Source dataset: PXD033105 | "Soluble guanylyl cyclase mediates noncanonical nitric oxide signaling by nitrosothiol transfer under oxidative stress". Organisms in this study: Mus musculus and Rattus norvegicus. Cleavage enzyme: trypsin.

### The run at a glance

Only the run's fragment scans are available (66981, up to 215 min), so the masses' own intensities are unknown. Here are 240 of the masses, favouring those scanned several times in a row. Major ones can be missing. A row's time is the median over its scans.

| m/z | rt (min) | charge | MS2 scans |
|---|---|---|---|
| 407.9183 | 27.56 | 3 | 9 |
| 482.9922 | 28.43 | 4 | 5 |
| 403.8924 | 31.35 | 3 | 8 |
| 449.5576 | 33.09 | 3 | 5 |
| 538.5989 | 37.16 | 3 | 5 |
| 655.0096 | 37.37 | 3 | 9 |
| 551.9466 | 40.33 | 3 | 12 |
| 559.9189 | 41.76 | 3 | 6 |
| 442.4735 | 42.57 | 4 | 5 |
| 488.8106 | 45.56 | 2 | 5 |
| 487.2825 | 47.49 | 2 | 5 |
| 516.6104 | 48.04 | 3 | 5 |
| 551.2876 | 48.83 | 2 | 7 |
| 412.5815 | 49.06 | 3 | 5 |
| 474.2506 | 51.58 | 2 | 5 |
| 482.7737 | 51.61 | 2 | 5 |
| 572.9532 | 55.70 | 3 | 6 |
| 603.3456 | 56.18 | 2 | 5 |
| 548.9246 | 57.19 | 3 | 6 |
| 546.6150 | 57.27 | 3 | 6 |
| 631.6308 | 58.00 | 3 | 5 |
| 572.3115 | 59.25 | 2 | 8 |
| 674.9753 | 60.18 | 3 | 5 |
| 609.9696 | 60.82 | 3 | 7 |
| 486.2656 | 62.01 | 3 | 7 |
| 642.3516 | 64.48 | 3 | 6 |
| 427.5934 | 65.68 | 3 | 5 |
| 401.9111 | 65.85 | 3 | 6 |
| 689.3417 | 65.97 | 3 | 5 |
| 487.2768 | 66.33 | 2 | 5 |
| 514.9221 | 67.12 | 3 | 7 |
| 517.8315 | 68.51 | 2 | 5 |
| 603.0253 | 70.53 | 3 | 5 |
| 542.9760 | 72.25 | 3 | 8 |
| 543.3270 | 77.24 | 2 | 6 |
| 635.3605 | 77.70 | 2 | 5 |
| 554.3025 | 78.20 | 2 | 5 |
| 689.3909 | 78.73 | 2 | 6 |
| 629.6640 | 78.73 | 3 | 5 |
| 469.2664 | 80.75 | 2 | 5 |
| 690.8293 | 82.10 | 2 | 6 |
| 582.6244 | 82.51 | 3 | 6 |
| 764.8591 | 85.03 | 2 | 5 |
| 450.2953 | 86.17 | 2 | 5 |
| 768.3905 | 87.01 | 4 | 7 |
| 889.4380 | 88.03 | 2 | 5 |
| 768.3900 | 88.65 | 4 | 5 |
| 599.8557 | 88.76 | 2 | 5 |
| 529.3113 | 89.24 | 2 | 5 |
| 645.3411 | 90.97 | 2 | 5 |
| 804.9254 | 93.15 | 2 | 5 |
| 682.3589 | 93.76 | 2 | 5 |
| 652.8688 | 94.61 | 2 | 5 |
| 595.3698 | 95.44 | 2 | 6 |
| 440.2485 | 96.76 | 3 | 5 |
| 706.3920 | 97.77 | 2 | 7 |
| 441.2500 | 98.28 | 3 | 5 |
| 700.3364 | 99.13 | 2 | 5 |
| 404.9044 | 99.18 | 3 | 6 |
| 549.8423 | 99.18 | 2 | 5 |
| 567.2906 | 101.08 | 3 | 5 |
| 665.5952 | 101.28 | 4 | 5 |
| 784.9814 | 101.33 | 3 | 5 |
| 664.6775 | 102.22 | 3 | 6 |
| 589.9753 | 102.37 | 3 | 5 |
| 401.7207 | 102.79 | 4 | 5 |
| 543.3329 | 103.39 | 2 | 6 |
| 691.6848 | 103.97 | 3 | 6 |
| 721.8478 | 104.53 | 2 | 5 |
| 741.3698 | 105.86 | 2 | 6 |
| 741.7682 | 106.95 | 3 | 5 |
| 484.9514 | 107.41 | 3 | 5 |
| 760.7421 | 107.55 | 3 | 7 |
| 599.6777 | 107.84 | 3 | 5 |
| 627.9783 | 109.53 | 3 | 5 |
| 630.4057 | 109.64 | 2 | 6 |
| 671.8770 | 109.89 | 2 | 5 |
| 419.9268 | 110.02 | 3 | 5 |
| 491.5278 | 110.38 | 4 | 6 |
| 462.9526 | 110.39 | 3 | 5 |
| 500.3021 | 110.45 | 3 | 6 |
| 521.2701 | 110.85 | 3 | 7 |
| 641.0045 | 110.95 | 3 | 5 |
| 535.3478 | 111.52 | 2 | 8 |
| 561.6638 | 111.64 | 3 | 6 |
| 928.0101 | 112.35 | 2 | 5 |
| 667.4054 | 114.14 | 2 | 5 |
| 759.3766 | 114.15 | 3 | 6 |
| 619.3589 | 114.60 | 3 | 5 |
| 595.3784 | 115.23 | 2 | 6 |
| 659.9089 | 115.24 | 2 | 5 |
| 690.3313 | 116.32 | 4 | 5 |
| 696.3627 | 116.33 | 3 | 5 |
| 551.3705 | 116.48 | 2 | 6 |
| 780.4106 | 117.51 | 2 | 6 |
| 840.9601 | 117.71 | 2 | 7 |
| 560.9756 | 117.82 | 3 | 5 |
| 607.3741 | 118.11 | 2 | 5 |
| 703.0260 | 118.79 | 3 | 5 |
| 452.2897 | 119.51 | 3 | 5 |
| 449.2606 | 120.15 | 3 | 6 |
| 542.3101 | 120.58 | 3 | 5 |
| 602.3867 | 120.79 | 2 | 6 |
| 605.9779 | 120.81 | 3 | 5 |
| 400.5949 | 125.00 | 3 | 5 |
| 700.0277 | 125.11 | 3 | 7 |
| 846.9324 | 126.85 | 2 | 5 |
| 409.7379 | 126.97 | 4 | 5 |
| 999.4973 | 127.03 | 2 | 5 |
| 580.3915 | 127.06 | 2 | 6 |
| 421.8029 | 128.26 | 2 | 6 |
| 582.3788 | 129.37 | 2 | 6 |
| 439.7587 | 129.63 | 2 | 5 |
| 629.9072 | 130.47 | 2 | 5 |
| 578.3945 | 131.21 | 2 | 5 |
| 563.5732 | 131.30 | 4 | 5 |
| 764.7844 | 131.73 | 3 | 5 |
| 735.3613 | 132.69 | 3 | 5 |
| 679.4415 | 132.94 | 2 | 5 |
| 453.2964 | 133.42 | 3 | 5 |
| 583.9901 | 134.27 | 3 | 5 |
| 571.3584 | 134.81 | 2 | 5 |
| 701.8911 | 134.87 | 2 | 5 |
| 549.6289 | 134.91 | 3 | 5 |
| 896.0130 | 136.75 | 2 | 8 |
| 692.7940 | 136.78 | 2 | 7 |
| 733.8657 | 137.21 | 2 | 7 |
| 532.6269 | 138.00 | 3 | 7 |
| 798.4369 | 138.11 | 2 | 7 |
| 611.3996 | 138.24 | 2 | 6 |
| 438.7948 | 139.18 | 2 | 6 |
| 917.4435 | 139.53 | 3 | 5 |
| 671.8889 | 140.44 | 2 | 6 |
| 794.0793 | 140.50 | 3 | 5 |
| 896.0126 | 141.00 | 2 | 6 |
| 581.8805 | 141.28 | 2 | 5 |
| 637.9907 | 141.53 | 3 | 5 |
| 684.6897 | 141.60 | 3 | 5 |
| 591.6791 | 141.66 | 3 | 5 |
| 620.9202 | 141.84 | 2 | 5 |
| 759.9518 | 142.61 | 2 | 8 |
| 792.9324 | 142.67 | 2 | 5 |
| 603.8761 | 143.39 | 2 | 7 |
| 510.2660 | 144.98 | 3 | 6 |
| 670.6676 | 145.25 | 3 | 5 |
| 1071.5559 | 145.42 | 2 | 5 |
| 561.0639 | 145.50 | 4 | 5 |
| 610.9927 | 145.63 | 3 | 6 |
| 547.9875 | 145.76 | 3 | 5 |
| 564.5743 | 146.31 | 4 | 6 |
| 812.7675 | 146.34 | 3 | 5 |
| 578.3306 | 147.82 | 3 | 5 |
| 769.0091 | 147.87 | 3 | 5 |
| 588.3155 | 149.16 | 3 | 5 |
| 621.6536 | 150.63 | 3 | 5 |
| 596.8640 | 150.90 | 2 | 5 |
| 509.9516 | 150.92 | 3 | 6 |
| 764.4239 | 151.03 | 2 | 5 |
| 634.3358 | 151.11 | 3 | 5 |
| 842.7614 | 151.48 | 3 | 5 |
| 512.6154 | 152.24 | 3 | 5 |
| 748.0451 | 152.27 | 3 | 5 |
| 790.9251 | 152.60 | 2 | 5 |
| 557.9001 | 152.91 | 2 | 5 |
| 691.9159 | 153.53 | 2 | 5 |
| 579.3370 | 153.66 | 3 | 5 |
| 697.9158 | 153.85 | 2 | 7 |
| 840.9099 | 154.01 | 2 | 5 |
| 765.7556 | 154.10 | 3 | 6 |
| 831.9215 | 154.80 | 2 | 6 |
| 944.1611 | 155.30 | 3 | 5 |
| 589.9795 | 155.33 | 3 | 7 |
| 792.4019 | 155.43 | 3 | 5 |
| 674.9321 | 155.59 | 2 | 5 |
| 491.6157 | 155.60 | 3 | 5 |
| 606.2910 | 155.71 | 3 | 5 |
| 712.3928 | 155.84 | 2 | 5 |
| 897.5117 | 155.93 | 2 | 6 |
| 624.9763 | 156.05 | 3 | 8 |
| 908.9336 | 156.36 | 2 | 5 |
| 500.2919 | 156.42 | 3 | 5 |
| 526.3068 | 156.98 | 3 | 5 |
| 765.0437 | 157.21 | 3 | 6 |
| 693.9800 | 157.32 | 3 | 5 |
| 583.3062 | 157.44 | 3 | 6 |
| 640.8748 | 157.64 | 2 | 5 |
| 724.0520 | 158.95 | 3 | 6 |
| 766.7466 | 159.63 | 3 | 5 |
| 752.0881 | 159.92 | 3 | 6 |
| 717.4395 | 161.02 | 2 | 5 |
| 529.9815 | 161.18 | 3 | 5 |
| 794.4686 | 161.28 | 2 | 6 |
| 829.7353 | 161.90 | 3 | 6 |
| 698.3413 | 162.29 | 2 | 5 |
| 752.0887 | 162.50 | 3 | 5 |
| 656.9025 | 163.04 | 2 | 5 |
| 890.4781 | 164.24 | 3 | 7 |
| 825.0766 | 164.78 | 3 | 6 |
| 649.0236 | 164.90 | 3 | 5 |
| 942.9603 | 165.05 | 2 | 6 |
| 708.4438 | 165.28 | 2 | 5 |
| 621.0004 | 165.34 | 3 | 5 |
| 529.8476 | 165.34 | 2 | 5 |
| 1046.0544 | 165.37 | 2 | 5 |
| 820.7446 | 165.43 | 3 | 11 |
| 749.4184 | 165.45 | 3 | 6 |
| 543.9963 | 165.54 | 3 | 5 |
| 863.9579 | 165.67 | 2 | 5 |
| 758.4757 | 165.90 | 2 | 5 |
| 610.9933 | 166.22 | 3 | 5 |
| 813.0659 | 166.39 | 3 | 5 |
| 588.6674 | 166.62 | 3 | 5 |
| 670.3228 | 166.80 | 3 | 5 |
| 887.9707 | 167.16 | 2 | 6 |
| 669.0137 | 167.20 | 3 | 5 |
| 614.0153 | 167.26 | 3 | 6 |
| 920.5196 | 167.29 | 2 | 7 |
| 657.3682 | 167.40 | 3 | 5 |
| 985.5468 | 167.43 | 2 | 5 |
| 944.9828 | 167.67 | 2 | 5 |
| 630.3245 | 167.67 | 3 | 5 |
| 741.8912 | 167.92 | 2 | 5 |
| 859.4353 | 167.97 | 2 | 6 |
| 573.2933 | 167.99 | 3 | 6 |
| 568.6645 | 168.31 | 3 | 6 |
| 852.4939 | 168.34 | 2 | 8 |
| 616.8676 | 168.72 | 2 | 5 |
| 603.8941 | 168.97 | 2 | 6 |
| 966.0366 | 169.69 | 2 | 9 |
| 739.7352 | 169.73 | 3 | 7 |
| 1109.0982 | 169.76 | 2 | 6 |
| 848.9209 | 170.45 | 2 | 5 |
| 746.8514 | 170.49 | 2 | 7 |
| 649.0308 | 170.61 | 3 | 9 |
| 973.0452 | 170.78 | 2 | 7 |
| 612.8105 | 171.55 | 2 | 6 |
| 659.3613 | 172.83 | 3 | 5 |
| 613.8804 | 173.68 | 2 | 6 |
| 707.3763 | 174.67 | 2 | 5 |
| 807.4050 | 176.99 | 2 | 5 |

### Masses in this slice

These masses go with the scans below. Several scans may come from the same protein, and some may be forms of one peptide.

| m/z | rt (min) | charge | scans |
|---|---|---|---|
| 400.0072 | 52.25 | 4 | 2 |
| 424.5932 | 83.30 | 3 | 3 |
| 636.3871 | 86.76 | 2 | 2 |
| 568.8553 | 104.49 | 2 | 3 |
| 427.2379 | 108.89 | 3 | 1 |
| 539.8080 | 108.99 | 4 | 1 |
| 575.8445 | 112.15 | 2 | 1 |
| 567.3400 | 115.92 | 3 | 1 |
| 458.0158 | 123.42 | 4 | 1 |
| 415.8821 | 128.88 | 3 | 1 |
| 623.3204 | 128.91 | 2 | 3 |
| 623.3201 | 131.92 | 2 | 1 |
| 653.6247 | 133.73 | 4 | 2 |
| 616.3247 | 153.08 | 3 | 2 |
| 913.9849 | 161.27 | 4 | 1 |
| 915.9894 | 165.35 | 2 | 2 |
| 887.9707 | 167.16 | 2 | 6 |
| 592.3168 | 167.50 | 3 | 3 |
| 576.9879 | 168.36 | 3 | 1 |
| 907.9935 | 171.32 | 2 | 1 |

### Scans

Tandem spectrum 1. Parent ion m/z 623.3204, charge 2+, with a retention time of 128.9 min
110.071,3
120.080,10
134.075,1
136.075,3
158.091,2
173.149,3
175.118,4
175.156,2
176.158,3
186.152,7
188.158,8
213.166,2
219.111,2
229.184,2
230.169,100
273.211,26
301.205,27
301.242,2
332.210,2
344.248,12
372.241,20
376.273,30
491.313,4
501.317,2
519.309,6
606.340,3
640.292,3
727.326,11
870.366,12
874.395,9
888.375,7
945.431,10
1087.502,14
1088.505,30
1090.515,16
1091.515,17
Fragment assignments: 376.27 is y1 +K[TMT6plex] | 640.29 is y3 +C[Methylthio]D | 727.33 is y4 +S | 874.40 is y5 +F | 945.43 is y6 +A | 301.21 is b1 +[TMT6plex]-A | 372.24 is b2 +A | 519.31 is b3 +F | 606.34 is b4 +S | 870.37 is b6 +C[Methylthio]D | 273.21 is a1 | 344.25 is a2 | 491.31 is a3 | 219.11 is int. AF | 120.08 is imm. F | 230.17 is tag ion
Top candidate: [TMT6plex]-AAFSC[Methylthio]DK[TMT6plex]
Probability: 0.99
From: Glyceraldehyde-3-phosphate dehydrogenase (Gapdh, P04797, Rattus norvegicus)

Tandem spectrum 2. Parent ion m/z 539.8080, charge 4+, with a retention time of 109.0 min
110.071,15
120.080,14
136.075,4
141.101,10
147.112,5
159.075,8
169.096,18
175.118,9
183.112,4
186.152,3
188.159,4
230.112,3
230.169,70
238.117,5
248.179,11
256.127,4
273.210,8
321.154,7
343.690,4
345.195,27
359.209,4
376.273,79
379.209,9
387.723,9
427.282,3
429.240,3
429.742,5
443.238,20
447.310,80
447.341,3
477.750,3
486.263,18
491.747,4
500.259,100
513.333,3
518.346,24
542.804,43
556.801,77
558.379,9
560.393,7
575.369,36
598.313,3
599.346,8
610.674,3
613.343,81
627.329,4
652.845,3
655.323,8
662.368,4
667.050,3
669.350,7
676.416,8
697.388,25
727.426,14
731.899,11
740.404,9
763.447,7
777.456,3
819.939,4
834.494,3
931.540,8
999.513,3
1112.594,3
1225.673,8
Fragment assignments: 376.27 is y1 +K[TMT6plex] | 447.31 is y2 +A | 518.35 is y3 +A | 575.37 is y4 +G | 676.42 is y5 +T | 763.45 is y6 +S | 931.54 is y8 +PA | 345.20 is b1 +[TMT6plex]-D | 343.69 is b5²⁺ | 379.21 is b6²⁺ +A | 443.24 is b7²⁺ +Q | 999.51 is b8 +N | 500.26 is b8²⁺ | 1112.59 is b9 +I | 556.80 is b9²⁺ | 1225.67 is b10 +I | 613.34 is b10²⁺ | 697.39 is b12²⁺ +PA | 819.94 is b15²⁺ +STG | 598.31 is b4-NH3 | 669.35 is b5-NH3 | 491.75 is b8-NH3²⁺ | 731.90 is b13-H2O²⁺ | 141.10 is int. PA-CO | 159.08 is int. AS | 169.10 is int. PA | 230.11 is int. TGA | 238.12 is int. PAS-H2O | 256.13 is int. PAS | 230.17 is tag ion
Top candidate: [TMT6plex]-DGRGAAQNIIPASTGAAK[TMT6plex]
Probability: 0.99
From: Glyceraldehyde-3-phosphate dehydrogenase (Gapdh, P04797, Rattus norvegicus)

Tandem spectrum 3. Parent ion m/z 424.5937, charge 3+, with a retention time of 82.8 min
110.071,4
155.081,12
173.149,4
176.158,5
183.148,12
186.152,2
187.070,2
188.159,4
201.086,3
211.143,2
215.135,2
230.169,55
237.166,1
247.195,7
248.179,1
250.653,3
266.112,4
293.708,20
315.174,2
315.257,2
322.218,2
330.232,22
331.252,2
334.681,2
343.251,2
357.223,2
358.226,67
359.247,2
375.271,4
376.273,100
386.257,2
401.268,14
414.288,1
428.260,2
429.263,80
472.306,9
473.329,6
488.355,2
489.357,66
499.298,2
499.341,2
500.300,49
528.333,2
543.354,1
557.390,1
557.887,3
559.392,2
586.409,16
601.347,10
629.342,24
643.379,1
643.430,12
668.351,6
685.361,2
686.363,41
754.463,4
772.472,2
Fragment assignments: 376.27 is y1 +K[TMT6plex] | 489.36 is y2 +L | 586.41 is y3 +P | 293.71 is y3²⁺ | 643.43 is y4 +G | 322.22 is y4²⁺ | 772.47 is y5 +E | 358.23 is b1 +[TMT6plex]-Q | 429.26 is b2 +A | 500.30 is b3 +A | 629.34 is b4 +E | 686.36 is b5 +G | 359.25 is y1-NH3 | 754.46 is y5-H2O | 668.35 is b5-H2O | 330.23 is a1 | 401.27 is a2 | 472.31 is a3 | 601.35 is a4 | 155.08 is int. GP | 183.15 is int. PL-CO | 187.07 is int. EG | 201.09 is int. AE | 211.14 is int. PL | 230.17 is tag ion
Top candidate: [TMT6plex]-QAAEGPLK[TMT6plex]
Probability: 0.99
From: Glyceraldehyde-3-phosphate dehydrogenase (Gapdh, P04797, Rattus norvegicus)

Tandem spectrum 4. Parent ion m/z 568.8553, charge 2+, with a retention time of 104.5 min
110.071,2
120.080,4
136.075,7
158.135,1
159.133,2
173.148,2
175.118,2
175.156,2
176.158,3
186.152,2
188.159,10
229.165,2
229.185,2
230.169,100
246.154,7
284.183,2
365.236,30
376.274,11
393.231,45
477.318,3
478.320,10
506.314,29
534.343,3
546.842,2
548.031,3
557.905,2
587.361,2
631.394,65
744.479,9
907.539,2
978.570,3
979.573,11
Fragment assignments: none
Top candidate: not identified

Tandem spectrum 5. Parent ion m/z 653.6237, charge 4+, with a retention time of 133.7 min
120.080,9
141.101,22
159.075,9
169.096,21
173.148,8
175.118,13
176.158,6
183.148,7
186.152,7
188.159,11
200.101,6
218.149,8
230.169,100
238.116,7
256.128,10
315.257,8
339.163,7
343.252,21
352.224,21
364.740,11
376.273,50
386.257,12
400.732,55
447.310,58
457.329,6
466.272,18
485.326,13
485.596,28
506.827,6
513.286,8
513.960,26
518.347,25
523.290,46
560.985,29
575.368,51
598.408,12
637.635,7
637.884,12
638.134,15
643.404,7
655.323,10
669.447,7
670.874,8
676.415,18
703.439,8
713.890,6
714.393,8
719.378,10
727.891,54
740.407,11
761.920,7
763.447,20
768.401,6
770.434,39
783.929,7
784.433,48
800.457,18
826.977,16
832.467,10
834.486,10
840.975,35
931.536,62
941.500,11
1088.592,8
Relative to scan 2, this peptide measures about 455.26 Da heavier. Shared peaks include scan 2's y1, y2, y3, y4, y5, y6 and y8. Moved by the same mass, divided by the ion's charge: scan 2's b1 to 800.46 (b4 here), b7²⁺ to 670.87 (b10²⁺ here), b8²⁺ to 727.89 (b11²⁺ here), b9²⁺ to 784.43 (b12²⁺ here), b10²⁺ to 840.98 (b13²⁺ here).
Fragment assignments: 376.27 is y1 +K[TMT6plex] | 447.31 is y2 +A | 518.35 is y3 +A | 575.37 is y4 +G | 676.42 is y5 +T | 763.45 is y6 +S | 834.49 is y7 +A | 931.54 is y8 +P | 466.27 is y8²⁺ | 343.25 is b1 +[TMT6plex]-L | 800.46 is b4 +WRD | 400.73 is b4²⁺ | 670.87 is b10²⁺ | 727.89 is b11²⁺ +N | 485.60 is b11³⁺ | 784.43 is b12²⁺ +I | 523.29 is b12³⁺ | 840.98 is b13²⁺ +I | 560.99 is b13³⁺ | 719.38 is b11-NH3²⁺ | 832.47 is b13-NH3²⁺ | 315.26 is a1 | 141.10 is int. PA-CO | 159.08 is int. AS | 169.10 is int. PA | 200.10 is int. AQ | 238.12 is int. PAS-H2O | 256.13 is int. PAS | 230.17 is tag ion
Top candidate: [TMT6plex]-LWRDGRGAAQNIIPASTGAAK[TMT6plex]
Probability: 0.99
From: Glyceraldehyde-3-phosphate dehydrogenase (Gapdh, P04797, Rattus norvegicus)

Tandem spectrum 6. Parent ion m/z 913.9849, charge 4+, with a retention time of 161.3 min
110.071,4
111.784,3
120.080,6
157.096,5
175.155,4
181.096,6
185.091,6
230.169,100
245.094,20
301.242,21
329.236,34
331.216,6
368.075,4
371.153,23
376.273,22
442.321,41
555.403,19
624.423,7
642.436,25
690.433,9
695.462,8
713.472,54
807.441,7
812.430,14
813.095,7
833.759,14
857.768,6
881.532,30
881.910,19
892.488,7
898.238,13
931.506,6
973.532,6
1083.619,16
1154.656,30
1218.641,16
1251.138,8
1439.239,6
Fragment assignments: 376.27 is y1 +K[TMT6plex] | 690.43 is y4 +NSL | 931.51 is y12²⁺ | 833.76 is y17³⁺ | 329.24 is b1 +[TMT6plex]-V | 442.32 is b2 +I | 555.40 is b3 +I | 642.44 is b4 +S | 713.47 is b5 +A | 1083.62 is b9 | 1154.66 is b10 +A | 624.42 is b4-H2O | 695.46 is b5-H2O | 301.24 is a1 | 157.10 is int. GV | 185.09 is int. PS | 245.09 is int. PM[Oxidation] | 371.15 is int. PSAD | 110.07 is imm. H | 120.08 is imm. F | 230.17 is tag ion
Top candidate: [TMT6plex]-VIISAPSADAPM[Oxidation]FVM[Oxidation]GVNHEK[TMT6plex]YDNSLK[TMT6plex]
Probability: 0.90
From: Glyceraldehyde-3-phosphate dehydrogenase (Gapdh, P04797, Rattus norvegicus)

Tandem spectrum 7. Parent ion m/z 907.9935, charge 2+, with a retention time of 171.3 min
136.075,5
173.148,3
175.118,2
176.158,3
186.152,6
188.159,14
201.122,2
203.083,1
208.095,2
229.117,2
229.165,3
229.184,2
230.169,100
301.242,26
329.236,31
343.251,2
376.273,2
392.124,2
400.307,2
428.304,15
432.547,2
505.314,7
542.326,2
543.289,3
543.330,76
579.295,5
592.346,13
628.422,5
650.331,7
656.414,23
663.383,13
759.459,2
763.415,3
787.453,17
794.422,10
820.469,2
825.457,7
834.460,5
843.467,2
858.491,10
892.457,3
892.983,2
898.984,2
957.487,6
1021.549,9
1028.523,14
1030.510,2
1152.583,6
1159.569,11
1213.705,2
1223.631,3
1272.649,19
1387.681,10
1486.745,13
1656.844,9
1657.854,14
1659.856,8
Fragment assignments: 505.31 is y2 +K[TMT6plex]E | 592.35 is y3 +S | 663.38 is y4 +A | 794.42 is y5 +M | 957.49 is y6 +Y | 1028.52 is y7 +A | 1159.57 is y8 +M | 1272.65 is y9 +L | 1387.68 is y10 +D | 1486.75 is y11 +V | 329.24 is b1 +[TMT6plex]-V | 428.30 is b2 +V | 543.33 is b3 +D | 656.41 is b4 +L | 787.45 is b5 +M | 858.49 is b6 +A | 1021.55 is b7 +Y | 1152.58 is b8 +M | 1223.63 is b9 +A | 834.46 is b11²⁺ +SK[TMT6plex] | 825.46 is b11-H2O²⁺ | 301.24 is a1 | 400.31 is a2 | 628.42 is a4 | 759.46 is a5 | 898.98 is p-H2O²⁺ | 201.12 is int. DL-CO | 203.08 is int. MA | 229.12 is int. DL | 136.08 is imm. Y | 230.17 is tag ion
Top candidate: [TMT6plex]-VVDLMAYMASK[TMT6plex]E
Probability: 0.99
From: Glyceraldehyde-3-phosphate dehydrogenase (Gapdh, P04797, Rattus norvegicus)
Further peaks fit a co-eluting peptide: [TMT6plex]-DFSALESQLQDTQELLQEENR, charge 3, m/z 908.12; its peaks: 175.12 is y1 | 579.30 is b3 | 650.33 is b4 | 763.42 is b5 | 892.46 is b6 | 1030.51 is y8

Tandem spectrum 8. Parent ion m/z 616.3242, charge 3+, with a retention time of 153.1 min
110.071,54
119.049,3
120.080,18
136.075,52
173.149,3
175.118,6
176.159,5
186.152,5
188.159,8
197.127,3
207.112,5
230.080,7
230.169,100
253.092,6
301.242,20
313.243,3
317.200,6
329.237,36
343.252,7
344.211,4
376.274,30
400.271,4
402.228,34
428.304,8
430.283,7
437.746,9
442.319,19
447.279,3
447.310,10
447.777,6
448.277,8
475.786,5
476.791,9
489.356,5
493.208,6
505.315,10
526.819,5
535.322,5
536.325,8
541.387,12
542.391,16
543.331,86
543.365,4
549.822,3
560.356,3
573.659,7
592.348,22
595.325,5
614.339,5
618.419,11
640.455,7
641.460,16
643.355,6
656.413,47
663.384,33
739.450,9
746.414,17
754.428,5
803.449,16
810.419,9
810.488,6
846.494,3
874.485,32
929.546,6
Compared with scan 7, the neutral mass is about 31.98 Da heavier. Shared peaks include scan 7's b1, b2, b3, b4, y2, y3 and y4.
Fragment assignments: 505.32 is y2 +K[TMT6plex]E | 592.35 is y3 +S | 663.38 is y4 +A | 810.42 is y5 +M[Oxidation] | 329.24 is b1 +[TMT6plex]-V | 428.30 is b2 +V | 543.33 is b3 +D | 656.41 is b4 +L | 803.45 is b5 +M[Oxidation] | 874.49 is b6 +A | 739.45 is b5-CH4SO | 810.49 is b6-CH4SO | 301.24 is a1 | 846.49 is a6 | 136.08 is imm. Y | 230.17 is tag ion
Top candidate: [TMT6plex]-VVDLM[Oxidation]AYM[Oxidation]ASK[TMT6plex]E
Probability: 0.99
From: Glyceraldehyde-3-phosphate dehydrogenase (Gapdh, P04797, Rattus norvegicus)

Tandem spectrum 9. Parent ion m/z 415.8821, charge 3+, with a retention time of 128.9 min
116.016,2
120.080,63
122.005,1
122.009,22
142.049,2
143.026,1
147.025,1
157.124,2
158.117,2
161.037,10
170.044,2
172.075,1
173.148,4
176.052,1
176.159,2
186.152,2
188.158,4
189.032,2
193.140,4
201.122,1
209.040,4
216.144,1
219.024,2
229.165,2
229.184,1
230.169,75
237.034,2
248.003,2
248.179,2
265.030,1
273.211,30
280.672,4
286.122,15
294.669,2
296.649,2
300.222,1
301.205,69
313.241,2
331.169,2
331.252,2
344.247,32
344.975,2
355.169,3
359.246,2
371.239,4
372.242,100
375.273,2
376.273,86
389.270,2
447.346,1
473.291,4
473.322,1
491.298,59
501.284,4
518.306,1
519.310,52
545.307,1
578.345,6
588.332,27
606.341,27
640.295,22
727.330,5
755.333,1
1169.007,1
Same neutral mass as scan 1, in a different charge state and at about the same time. The peaks in common include scan 1's b1, b2, b3, b4, y1, y3 and y4.
Fragment assignments: 376.27 is y1 +K[TMT6plex] | 491.30 is y2 +D | 640.30 is y3 +C[Methylthio] | 727.33 is y4 +S | 301.21 is b1 +[TMT6plex]-A | 372.24 is b2 +A | 519.31 is b3 +F | 606.34 is b4 +S | 755.33 is b5 +C[Methylthio] | 359.25 is y1-NH3 | 473.29 is y2-H2O | 588.33 is b4-H2O | 273.21 is a1 | 344.25 is a2 | 578.35 is a4 | 209.04 is int. SC[Methylthio]-CO | 219.02 is int. SC[Methylthio]-H2O | 237.03 is int. SC[Methylthio] | 265.03 is int. C[Methylthio]D | 120.08 is imm. F | 230.17 is tag ion
Top candidate: [TMT6plex]-AAFSC[Methylthio]DK[TMT6plex]
Probability: 0.99
From: Glyceraldehyde-3-phosphate dehydrogenase (Gapdh, P04797, Rattus norvegicus)

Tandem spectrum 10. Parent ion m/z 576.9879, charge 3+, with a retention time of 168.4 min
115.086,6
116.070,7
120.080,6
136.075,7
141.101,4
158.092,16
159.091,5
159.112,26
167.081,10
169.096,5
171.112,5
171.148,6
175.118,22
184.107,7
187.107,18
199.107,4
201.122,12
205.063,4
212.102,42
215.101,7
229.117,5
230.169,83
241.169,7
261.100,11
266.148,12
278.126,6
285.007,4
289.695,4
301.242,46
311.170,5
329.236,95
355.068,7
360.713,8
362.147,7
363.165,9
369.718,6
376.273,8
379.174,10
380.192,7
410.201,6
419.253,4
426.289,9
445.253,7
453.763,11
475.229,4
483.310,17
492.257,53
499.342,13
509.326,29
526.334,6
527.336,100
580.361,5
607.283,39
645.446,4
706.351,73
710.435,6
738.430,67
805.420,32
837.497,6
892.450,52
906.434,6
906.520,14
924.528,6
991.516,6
Fragment assignments: 175.12 is y1 +R | 278.13 is y2 +C | 379.17 is y3 +T | 492.26 is y4 +L | 607.28 is y5 +D | 706.35 is y6 +V | 805.42 is y7 +V | 892.45 is y8 +S | 991.52 is y9 +V | 329.24 is b1 +[TMT6plex]-V | 426.29 is b2 +P | 527.34 is b3 +T | 738.43 is b5 +PN | 837.50 is b6 +V | 924.53 is b7 +S | 158.09 is y1-NH3 | 261.10 is y2-NH3 | 362.15 is y3-NH3 | 475.23 is y4-NH3 | 509.33 is b3-H2O | 906.52 is b7-H2O | 301.24 is a1 | 499.34 is a3 | 710.44 is a5 | 159.11 is int. VS-CO | 169.10 is int. VS-H2O | 171.11 is int. PT-CO | 184.11 is int. PN-CO | 187.11 is int. VS | 199.11 is int. PT | 201.12 is int. DL-CO | 205.06 is int. TC | 212.10 is int. PN | 215.10 is int. VD | 229.12 is int. DL | 311.17 is int. PNV | 410.20 is int. PTPN | 230.17 is tag ion
Top candidate: [TMT6plex]-VPTPNVSVVDLTCR
Probability: 0.99
From: Glyceraldehyde-3-phosphate dehydrogenase (Gapdh, P04797, Rattus norvegicus) (or a close relative)

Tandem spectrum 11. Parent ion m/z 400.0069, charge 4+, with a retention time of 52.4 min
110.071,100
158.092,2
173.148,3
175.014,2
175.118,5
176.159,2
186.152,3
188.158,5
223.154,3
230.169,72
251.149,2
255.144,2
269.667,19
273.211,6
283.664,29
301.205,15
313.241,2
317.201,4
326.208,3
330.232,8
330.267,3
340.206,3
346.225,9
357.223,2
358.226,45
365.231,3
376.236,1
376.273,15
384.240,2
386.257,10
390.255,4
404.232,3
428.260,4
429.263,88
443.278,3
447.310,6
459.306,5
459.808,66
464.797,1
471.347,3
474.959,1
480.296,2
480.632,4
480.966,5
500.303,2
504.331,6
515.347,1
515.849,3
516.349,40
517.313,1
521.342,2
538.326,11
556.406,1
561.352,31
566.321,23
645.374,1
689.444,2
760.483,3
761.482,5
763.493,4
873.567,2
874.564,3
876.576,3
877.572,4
Fragment assignments: 376.27 is y1 +K[TMT6plex] | 447.31 is y2 +A | 504.33 is y3 +G | 561.35 is y4 +G | 459.81 is y5²⁺ +K[TMT6plex] | 516.35 is y6²⁺ +L | 390.26 is y7³⁺ +H | 301.21 is b1 +[TMT6plex]-A | 358.23 is b2 +G | 429.26 is b3 +A | 566.32 is b4 +H | 283.66 is b4²⁺ | 340.21 is b5²⁺ +L | 346.23 is b6³⁺ +K[TMT6plex] | 365.23 is b7³⁺ +G | 384.24 is b8³⁺ +G | 273.21 is a1 | 330.23 is a2 | 538.33 is a4 | 223.15 is int. HL-CO | 251.15 is int. HL | 471.35 is int. LK[TMT6plex] | 110.07 is imm. H | 230.17 is tag ion
Top candidate: [TMT6plex]-AGAHLK[TMT6plex]GGAK[TMT6plex]
Probability: 0.99
From: Glyceraldehyde-3-phosphate dehydrogenase (Gapdh, P04797, Rattus norvegicus)

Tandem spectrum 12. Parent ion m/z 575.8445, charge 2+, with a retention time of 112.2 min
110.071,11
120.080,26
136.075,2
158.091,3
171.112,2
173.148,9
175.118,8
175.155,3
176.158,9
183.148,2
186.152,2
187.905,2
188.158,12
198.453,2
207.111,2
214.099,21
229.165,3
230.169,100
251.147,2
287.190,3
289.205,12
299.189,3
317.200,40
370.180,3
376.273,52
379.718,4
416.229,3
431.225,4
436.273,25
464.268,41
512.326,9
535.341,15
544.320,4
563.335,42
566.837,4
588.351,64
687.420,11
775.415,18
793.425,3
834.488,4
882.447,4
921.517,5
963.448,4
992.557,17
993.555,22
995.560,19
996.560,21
Fragment assignments: none
Top candidate: none found

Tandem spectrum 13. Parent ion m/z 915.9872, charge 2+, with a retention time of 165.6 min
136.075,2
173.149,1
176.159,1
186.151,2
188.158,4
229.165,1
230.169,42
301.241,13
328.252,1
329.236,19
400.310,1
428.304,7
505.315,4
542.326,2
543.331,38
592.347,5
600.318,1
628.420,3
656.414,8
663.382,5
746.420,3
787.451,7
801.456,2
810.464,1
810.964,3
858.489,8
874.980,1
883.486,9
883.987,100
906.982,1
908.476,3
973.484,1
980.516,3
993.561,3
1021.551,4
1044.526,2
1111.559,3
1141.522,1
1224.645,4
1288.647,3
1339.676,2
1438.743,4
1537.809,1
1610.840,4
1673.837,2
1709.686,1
Compared with scan 8, this peptide measures about 15.99 Da lighter. The peaks in common include scan 8's b1, b2, b3, b4, y2, y3 and y4. Moved by the same mass: that scan's b5 to 787.45, b6 to 858.49.
Fragment assignments: 505.32 is y2 +K[TMT6plex]E | 592.35 is y3 +S | 663.38 is y4 +A | 973.48 is y6 +YM[Oxidation] | 1044.53 is y7 +A | 1288.65 is y9 +LM | 329.24 is b1 +[TMT6plex]-V | 428.30 is b2 +V | 543.33 is b3 +D | 656.41 is b4 +L | 787.45 is b5 +M | 858.49 is b6 +A | 1021.55 is b7 +Y | 746.42 is y5-CH4SO | 980.52 is y7-CH4SO | 1111.56 is y8-CH4SO | 1224.65 is y9-CH4SO | 1339.68 is y10-CH4SO | 1438.74 is y11-CH4SO | 301.24 is a1 | 400.31 is a2 | 628.42 is a4 | 993.56 is a7 | 883.99 is p-CH4SO²⁺ | 906.98 is p-H2O²⁺ | 136.08 is imm. Y | 230.17 is tag ion
Top candidate: [TMT6plex]-VVDLMAYM[Oxidation]ASK[TMT6plex]E
Probability: 0.99
From: Glyceraldehyde-3-phosphate dehydrogenase (Gapdh, P04797, Rattus norvegicus)

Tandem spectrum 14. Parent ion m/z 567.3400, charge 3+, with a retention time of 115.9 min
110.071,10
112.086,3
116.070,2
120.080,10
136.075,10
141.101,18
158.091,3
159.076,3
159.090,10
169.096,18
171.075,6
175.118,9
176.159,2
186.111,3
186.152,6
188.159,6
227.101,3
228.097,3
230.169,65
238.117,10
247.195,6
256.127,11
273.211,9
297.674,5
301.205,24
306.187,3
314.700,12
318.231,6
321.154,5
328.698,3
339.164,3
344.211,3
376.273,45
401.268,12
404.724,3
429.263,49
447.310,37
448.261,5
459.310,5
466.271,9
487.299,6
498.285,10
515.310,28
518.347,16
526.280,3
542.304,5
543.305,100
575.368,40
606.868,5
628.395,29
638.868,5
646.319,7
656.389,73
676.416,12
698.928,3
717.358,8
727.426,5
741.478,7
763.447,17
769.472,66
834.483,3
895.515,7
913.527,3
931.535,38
Against scan 2, the neutral mass is about 456.20 Da lighter. The peaks in common include that scan's y1, y2, y3, y4, y5, y6 and y8. Moved by the same mass: that scan's b8 to 543.31 (b3 here), b9 to 656.39 (b4 here), b10 to 769.47 (b5 here).
Fragment assignments: 376.27 is y1 +K[TMT6plex] | 447.31 is y2 +A | 518.35 is y3 +A | 575.37 is y4 +G | 676.42 is y5 +T | 763.45 is y6 +S | 834.48 is y7 +A | 931.54 is y8 +P | 466.27 is y8²⁺ | 301.21 is b1 +[TMT6plex]-A | 429.26 is b2 +Q | 543.31 is b3 +N | 656.39 is b4 +I | 769.47 is b5 +I | 913.53 is y8-H2O | 526.28 is b3-NH3 | 273.21 is a1 | 401.27 is a2 | 515.31 is a3 | 628.40 is a4 | 741.48 is a5 | 141.10 is int. PA-CO | 159.08 is int. AS | 169.10 is int. PA | 238.12 is int. PAS-H2O | 256.13 is int. PAS | 230.17 is tag ion
Top candidate: [TMT6plex]-AQNIIPASTGAAK[TMT6plex]
Probability: 0.99
From: Glyceraldehyde-3-phosphate dehydrogenase (Gapdh, P04797, Rattus norvegicus)

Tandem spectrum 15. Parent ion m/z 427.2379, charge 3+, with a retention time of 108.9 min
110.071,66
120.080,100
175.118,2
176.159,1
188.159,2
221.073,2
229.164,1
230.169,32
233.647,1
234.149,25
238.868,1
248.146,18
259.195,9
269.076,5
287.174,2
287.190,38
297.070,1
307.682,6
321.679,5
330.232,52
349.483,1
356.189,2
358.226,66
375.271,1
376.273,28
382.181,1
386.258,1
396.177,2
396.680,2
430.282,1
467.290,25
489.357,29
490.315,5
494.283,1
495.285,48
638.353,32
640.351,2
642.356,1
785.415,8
Fragment assignments: 376.27 is y1 +K[TMT6plex] | 489.36 is y2 +L | 638.35 is y3 +C[Methylthio] | 785.42 is y4 +F | 287.19 is b1 +[TMT6plex]-G | 358.23 is b2 +A | 495.29 is b3 +H | 248.15 is b3²⁺ | 642.36 is b4 +F | 321.68 is b4²⁺ | 396.18 is b5²⁺ +C[Methylthio] | 259.20 is a1 | 330.23 is a2 | 467.29 is a3 | 640.35 is p²⁺ | 269.08 is int. FC[Methylthio]-CO | 297.07 is int. FC[Methylthio] | 110.07 is imm. H | 120.08 is imm. F | 230.17 is tag ion
Top candidate: [TMT6plex]-GAHFC[Methylthio]LK[TMT6plex]
Probability: 0.99
From: Dysferlin (Dysf, Q9ESD7, Mus musculus)

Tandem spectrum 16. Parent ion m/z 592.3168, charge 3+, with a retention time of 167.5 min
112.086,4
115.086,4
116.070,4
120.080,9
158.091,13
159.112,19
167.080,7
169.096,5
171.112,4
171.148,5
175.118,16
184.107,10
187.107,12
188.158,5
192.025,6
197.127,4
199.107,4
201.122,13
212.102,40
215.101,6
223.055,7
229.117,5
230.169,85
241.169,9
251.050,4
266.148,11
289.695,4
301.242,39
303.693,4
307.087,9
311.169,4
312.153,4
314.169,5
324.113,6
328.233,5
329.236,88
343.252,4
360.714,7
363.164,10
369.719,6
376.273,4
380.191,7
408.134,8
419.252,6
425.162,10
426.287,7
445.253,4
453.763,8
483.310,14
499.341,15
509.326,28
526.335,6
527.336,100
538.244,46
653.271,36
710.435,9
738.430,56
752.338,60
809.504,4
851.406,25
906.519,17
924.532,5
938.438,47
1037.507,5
Compared with scan 10, the neutral mass is about 45.99 Da heavier. Shared peaks include scan 10's b1, b2, b3, b5, b7 and y1. Moved by the same mass: that scan's y2 to 324.11, y3 to 425.16, y4 to 538.24, y5 to 653.27, y6 to 752.34.
Fragment assignments: 175.12 is y1 +R | 324.11 is y2 +C[Methylthio] | 425.16 is y3 +T | 538.24 is y4 +L | 653.27 is y5 +D | 752.34 is y6 +V | 851.41 is y7 +V | 938.44 is y8 +S | 1037.51 is y9 +V | 329.24 is b1 +[TMT6plex]-V | 426.29 is b2 +P | 527.34 is b3 +T | 738.43 is b5 +PN | 924.53 is b7 +VS | 158.09 is y1-NH3 | 307.09 is y2-NH3 | 408.13 is y3-NH3 | 509.33 is b3-H2O | 906.52 is b7-H2O | 301.24 is a1 | 499.34 is a3 | 710.44 is a5 | 159.11 is int. VS-CO | 169.10 is int. VS-H2O | 171.11 is int. PT-CO | 184.11 is int. PN-CO | 187.11 is int. VS | 199.11 is int. PT | 201.12 is int. DL-CO | 212.10 is int. PN | 215.10 is int. VD | 223.06 is int. TC[Methylthio]-CO | 229.12 is int. DL | 251.05 is int. TC[Methylthio] | 311.17 is int. PNV | 314.17 is int. VVD | 112.09 is imm. R-NH3 | 230.17 is tag ion
Top candidate: [TMT6plex]-VPTPNVSVVDLTC[Methylthio]R
Probability: 0.99
From: Glyceraldehyde-3-phosphate dehydrogenase (Gapdh, P04797, Rattus norvegicus) (or a close relative)

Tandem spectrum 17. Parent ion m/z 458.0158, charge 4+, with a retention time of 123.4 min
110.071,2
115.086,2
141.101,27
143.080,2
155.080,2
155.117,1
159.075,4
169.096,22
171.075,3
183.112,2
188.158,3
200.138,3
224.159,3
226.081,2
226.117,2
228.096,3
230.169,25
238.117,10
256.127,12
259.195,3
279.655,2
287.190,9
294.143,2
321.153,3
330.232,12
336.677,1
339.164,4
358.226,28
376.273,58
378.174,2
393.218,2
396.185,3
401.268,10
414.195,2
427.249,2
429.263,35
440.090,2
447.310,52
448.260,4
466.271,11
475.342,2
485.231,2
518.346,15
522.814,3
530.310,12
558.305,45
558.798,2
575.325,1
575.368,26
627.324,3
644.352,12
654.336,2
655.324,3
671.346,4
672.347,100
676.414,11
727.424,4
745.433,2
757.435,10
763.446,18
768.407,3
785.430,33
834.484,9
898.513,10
Against scan 14, the neutral mass is about 129.04 Da heavier. The peaks in common include that scan's y1, y2, y3, y4, y5, y6, y7 and y8²⁺. Moved by the same mass: scan 14's b2 to 558.31 (b4 here), b3 to 672.35 (b5 here), b4 to 785.43 (b6 here), b5 to 898.51 (b7 here).
Fragment assignments: 376.27 is y1 +K[TMT6plex] | 447.31 is y2 +A | 224.16 is y2²⁺ | 518.35 is y3 +A | 575.37 is y4 +G | 676.41 is y5 +T | 763.45 is y6 +S | 834.48 is y7 +A | 466.27 is y8²⁺ +P | 522.81 is y9²⁺ +I | 287.19 is b1 +[TMT6plex]-G | 358.23 is b2 +A | 429.26 is b3 +A | 558.31 is b4 +Q[Deamidated] | 672.35 is b5 +N | 785.43 is b6 +I | 898.51 is b7 +I | 745.43 is y6-H2O | 654.34 is b5-H2O | 655.32 is b5-NH3 | 768.41 is b6-NH3 | 259.20 is a1 | 330.23 is a2 | 401.27 is a3 | 530.31 is a4 | 644.35 is a5 | 757.44 is a6 | 115.09 is int. AA-CO | 141.10 is int. PA-CO | 143.08 is int. AA | 159.08 is int. AS | 169.10 is int. PA | 238.12 is int. PAS-H2O | 256.13 is int. PAS | 414.20 is int. PASTG | 485.23 is int. PASTGA | 230.17 is tag ion
Top candidate: [TMT6plex]-GAAQ[Deamidated]NIIPASTGAAK[TMT6plex]
Probability: 0.99
From: Glyceraldehyde-3-phosphate dehydrogenase (Gapdh, P04797, Rattus norvegicus)

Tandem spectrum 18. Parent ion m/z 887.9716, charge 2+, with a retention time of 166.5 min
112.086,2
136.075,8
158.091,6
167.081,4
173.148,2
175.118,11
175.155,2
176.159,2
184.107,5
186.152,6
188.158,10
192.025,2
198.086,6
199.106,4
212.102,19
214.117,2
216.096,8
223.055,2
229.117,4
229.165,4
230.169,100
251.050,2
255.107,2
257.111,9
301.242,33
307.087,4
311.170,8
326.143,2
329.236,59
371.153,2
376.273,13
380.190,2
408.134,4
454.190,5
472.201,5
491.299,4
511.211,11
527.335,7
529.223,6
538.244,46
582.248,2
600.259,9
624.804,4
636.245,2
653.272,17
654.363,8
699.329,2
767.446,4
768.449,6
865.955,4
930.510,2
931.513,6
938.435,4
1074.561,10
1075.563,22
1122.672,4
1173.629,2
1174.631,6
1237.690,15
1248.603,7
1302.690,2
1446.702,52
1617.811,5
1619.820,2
Same neutral mass as scan 16, at another charge. Recurring here: that scan's b1, b3, y1, y4, y5 and y8.
Fragment assignments: 175.12 is y1 +R | 538.24 is y4 +LTC[Methylthio] | 653.27 is y5 +D | 938.44 is y8 +SVV | 1248.60 is y11 +PNV | 624.80 is y11²⁺ | 1446.70 is y13 +PT | 329.24 is b1 +[TMT6plex]-V | 527.34 is b3 +PT | 1122.67 is b9 | 1237.69 is b10 +D | 158.09 is y1-NH3 | 307.09 is y2-NH3 | 408.13 is y3-NH3 | 636.25 is y5-NH3 | 301.24 is a1 | 184.11 is int. PN-CO | 199.11 is int. PT | 212.10 is int. PN | 214.12 is int. NV | 223.06 is int. TC[Methylthio]-CO | 229.12 is int. DL | 251.05 is int. TC[Methylthio] | 311.17 is int. PNV | 112.09 is imm. R-NH3 | 230.17 is tag ion
Top candidate: [TMT6plex]-VPTPNVSVVDLTC[Methylthio]R
Probability: 0.90
From: Glyceraldehyde-3-phosphate dehydrogenase (Gapdh, P04797, Rattus norvegicus) (or a close relative)

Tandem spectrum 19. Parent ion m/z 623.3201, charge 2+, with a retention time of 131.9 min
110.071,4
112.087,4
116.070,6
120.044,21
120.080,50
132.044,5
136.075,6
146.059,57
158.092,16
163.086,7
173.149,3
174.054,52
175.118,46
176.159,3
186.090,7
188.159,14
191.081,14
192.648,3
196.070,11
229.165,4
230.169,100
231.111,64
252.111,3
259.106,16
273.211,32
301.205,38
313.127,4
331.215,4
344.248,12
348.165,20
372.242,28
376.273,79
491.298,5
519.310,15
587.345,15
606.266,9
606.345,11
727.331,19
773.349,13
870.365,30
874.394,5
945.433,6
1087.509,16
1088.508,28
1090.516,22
Same precursor as scan 1, but 3 min later. The peaks in common include scan 1's b2, b3, b4, b6, y1, y4, y5 and y6.
Fragment assignments: 376.27 is y1 +K[TMT6plex] | 491.30 is y2 +D | 727.33 is y4 +SC[Methylthio] | 874.39 is y5 +F | 945.43 is y6 +A | 301.21 is b1 +[TMT6plex]-A | 372.24 is b2 +A | 519.31 is b3 +F | 606.35 is b4 +S | 870.37 is b6 +C[Methylthio]D | 273.21 is a1 | 344.25 is a2 | 120.08 is imm. F | 230.17 is tag ion
Top candidate: [TMT6plex]-AAFSC[Methylthio]DK[TMT6plex]
Probability: 0.99
From: Glyceraldehyde-3-phosphate dehydrogenase (Gapdh, P04797, Rattus norvegicus)

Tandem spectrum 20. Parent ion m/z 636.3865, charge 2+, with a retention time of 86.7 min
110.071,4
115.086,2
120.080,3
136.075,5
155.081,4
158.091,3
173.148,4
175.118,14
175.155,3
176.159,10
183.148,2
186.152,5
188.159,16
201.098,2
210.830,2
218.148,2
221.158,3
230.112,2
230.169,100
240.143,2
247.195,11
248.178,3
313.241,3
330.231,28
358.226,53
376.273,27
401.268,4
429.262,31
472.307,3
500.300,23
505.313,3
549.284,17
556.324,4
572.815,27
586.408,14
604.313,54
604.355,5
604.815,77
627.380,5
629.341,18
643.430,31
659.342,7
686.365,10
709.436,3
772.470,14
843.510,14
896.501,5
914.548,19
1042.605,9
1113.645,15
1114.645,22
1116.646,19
The same neutral mass as scan 3, in a different charge state, but 4 min later. The peaks in common include scan 3's b2, b3, b4, b5, y1, y3, y4 and y5.
Fragment assignments: 376.27 is y1 +K[TMT6plex] | 586.41 is y3 +PL | 643.43 is y4 +G | 772.47 is y5 +E | 843.51 is y6 +A | 914.55 is y7 +A | 358.23 is b1 +[TMT6plex]-Q | 429.26 is b2 +A | 500.30 is b3 +A | 629.34 is b4 +E | 686.37 is b5 +G | 896.50 is b7 +PL | 330.23 is a1 | 401.27 is a2 | 472.31 is a3 | 627.38 is p-H2O²⁺ | 230.17 is tag ion
Top candidate: [TMT6plex]-QAAEGPLK[TMT6plex]
Probability: 0.99
From: Glyceraldehyde-3-phosphate dehydrogenase (Gapdh, P04797, Rattus norvegicus)

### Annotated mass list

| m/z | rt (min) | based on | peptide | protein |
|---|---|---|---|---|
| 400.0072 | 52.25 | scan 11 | [TMT6plex]-AGAHLK[TMT6plex]GGAK[TMT6plex] | Gapdh |
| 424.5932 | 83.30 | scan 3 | [TMT6plex]-QAAEGPLK[TMT6plex] | Gapdh |
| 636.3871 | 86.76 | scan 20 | [TMT6plex]-QAAEGPLK[TMT6plex] | Gapdh |
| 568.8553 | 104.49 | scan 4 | unassigned | - |
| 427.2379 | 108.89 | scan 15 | [TMT6plex]-GAHFC[Methylthio]LK[TMT6plex] | Dysf |
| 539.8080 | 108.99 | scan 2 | [TMT6plex]-DGRGAAQNIIPASTGAAK[TMT6plex] | Gapdh |
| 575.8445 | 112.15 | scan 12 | unassigned | - |
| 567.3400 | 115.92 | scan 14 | [TMT6plex]-AQNIIPASTGAAK[TMT6plex] | Gapdh |
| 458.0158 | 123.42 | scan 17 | [TMT6plex]-GAAQ[Deamidated]NIIPASTGAAK[TMT6plex] | Gapdh |
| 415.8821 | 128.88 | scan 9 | [TMT6plex]-AAFSC[Methylthio]DK[TMT6plex] | Gapdh |
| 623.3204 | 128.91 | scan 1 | [TMT6plex]-AAFSC[Methylthio]DK[TMT6plex] | Gapdh |
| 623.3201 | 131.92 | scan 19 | [TMT6plex]-AAFSC[Methylthio]DK[TMT6plex] | Gapdh |
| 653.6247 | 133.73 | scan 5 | [TMT6plex]-LWRDGRGAAQNIIPASTGAAK[TMT6plex] | Gapdh |
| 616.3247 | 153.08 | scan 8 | [TMT6plex]-VVDLM[Oxidation]AYM[Oxidation]ASK[TMT6plex]E | Gapdh |
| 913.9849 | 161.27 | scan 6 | [TMT6plex]-VIISAPSADAPM[Oxidation]FVM[Oxidation]GVNHEK[TMT6plex]YDNSLK[TMT6plex] | Gapdh |
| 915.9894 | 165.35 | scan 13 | [TMT6plex]-VVDLMAYM[Oxidation]ASK[TMT6plex]E | Gapdh |
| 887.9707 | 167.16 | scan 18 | [TMT6plex]-VPTPNVSVVDLTC[Methylthio]R | Gapdh (or a close relative) |
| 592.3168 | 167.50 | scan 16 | [TMT6plex]-VPTPNVSVVDLTC[Methylthio]R | Gapdh (or a close relative) |
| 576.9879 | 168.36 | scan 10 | [TMT6plex]-VPTPNVSVVDLTCR | Gapdh (or a close relative) |
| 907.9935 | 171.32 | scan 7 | [TMT6plex]-VVDLMAYMASK[TMT6plex]E | Gapdh |

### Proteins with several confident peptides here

- Scans 1, 2, 3, 5, 6, 7, 8, 9, 10, 11, 13, 14, 16, 17, 18, 19 and 20: 10 peptides of Glyceraldehyde-3-phosphate dehydrogenase (Gapdh, P04797, Rattus norvegicus). These scans cover residues 19-25, 106-115, 117-143, 193-213, 233-246, 262-269 and 322-333 of its 333 residues. 1 of the peptides could also come from a close relative.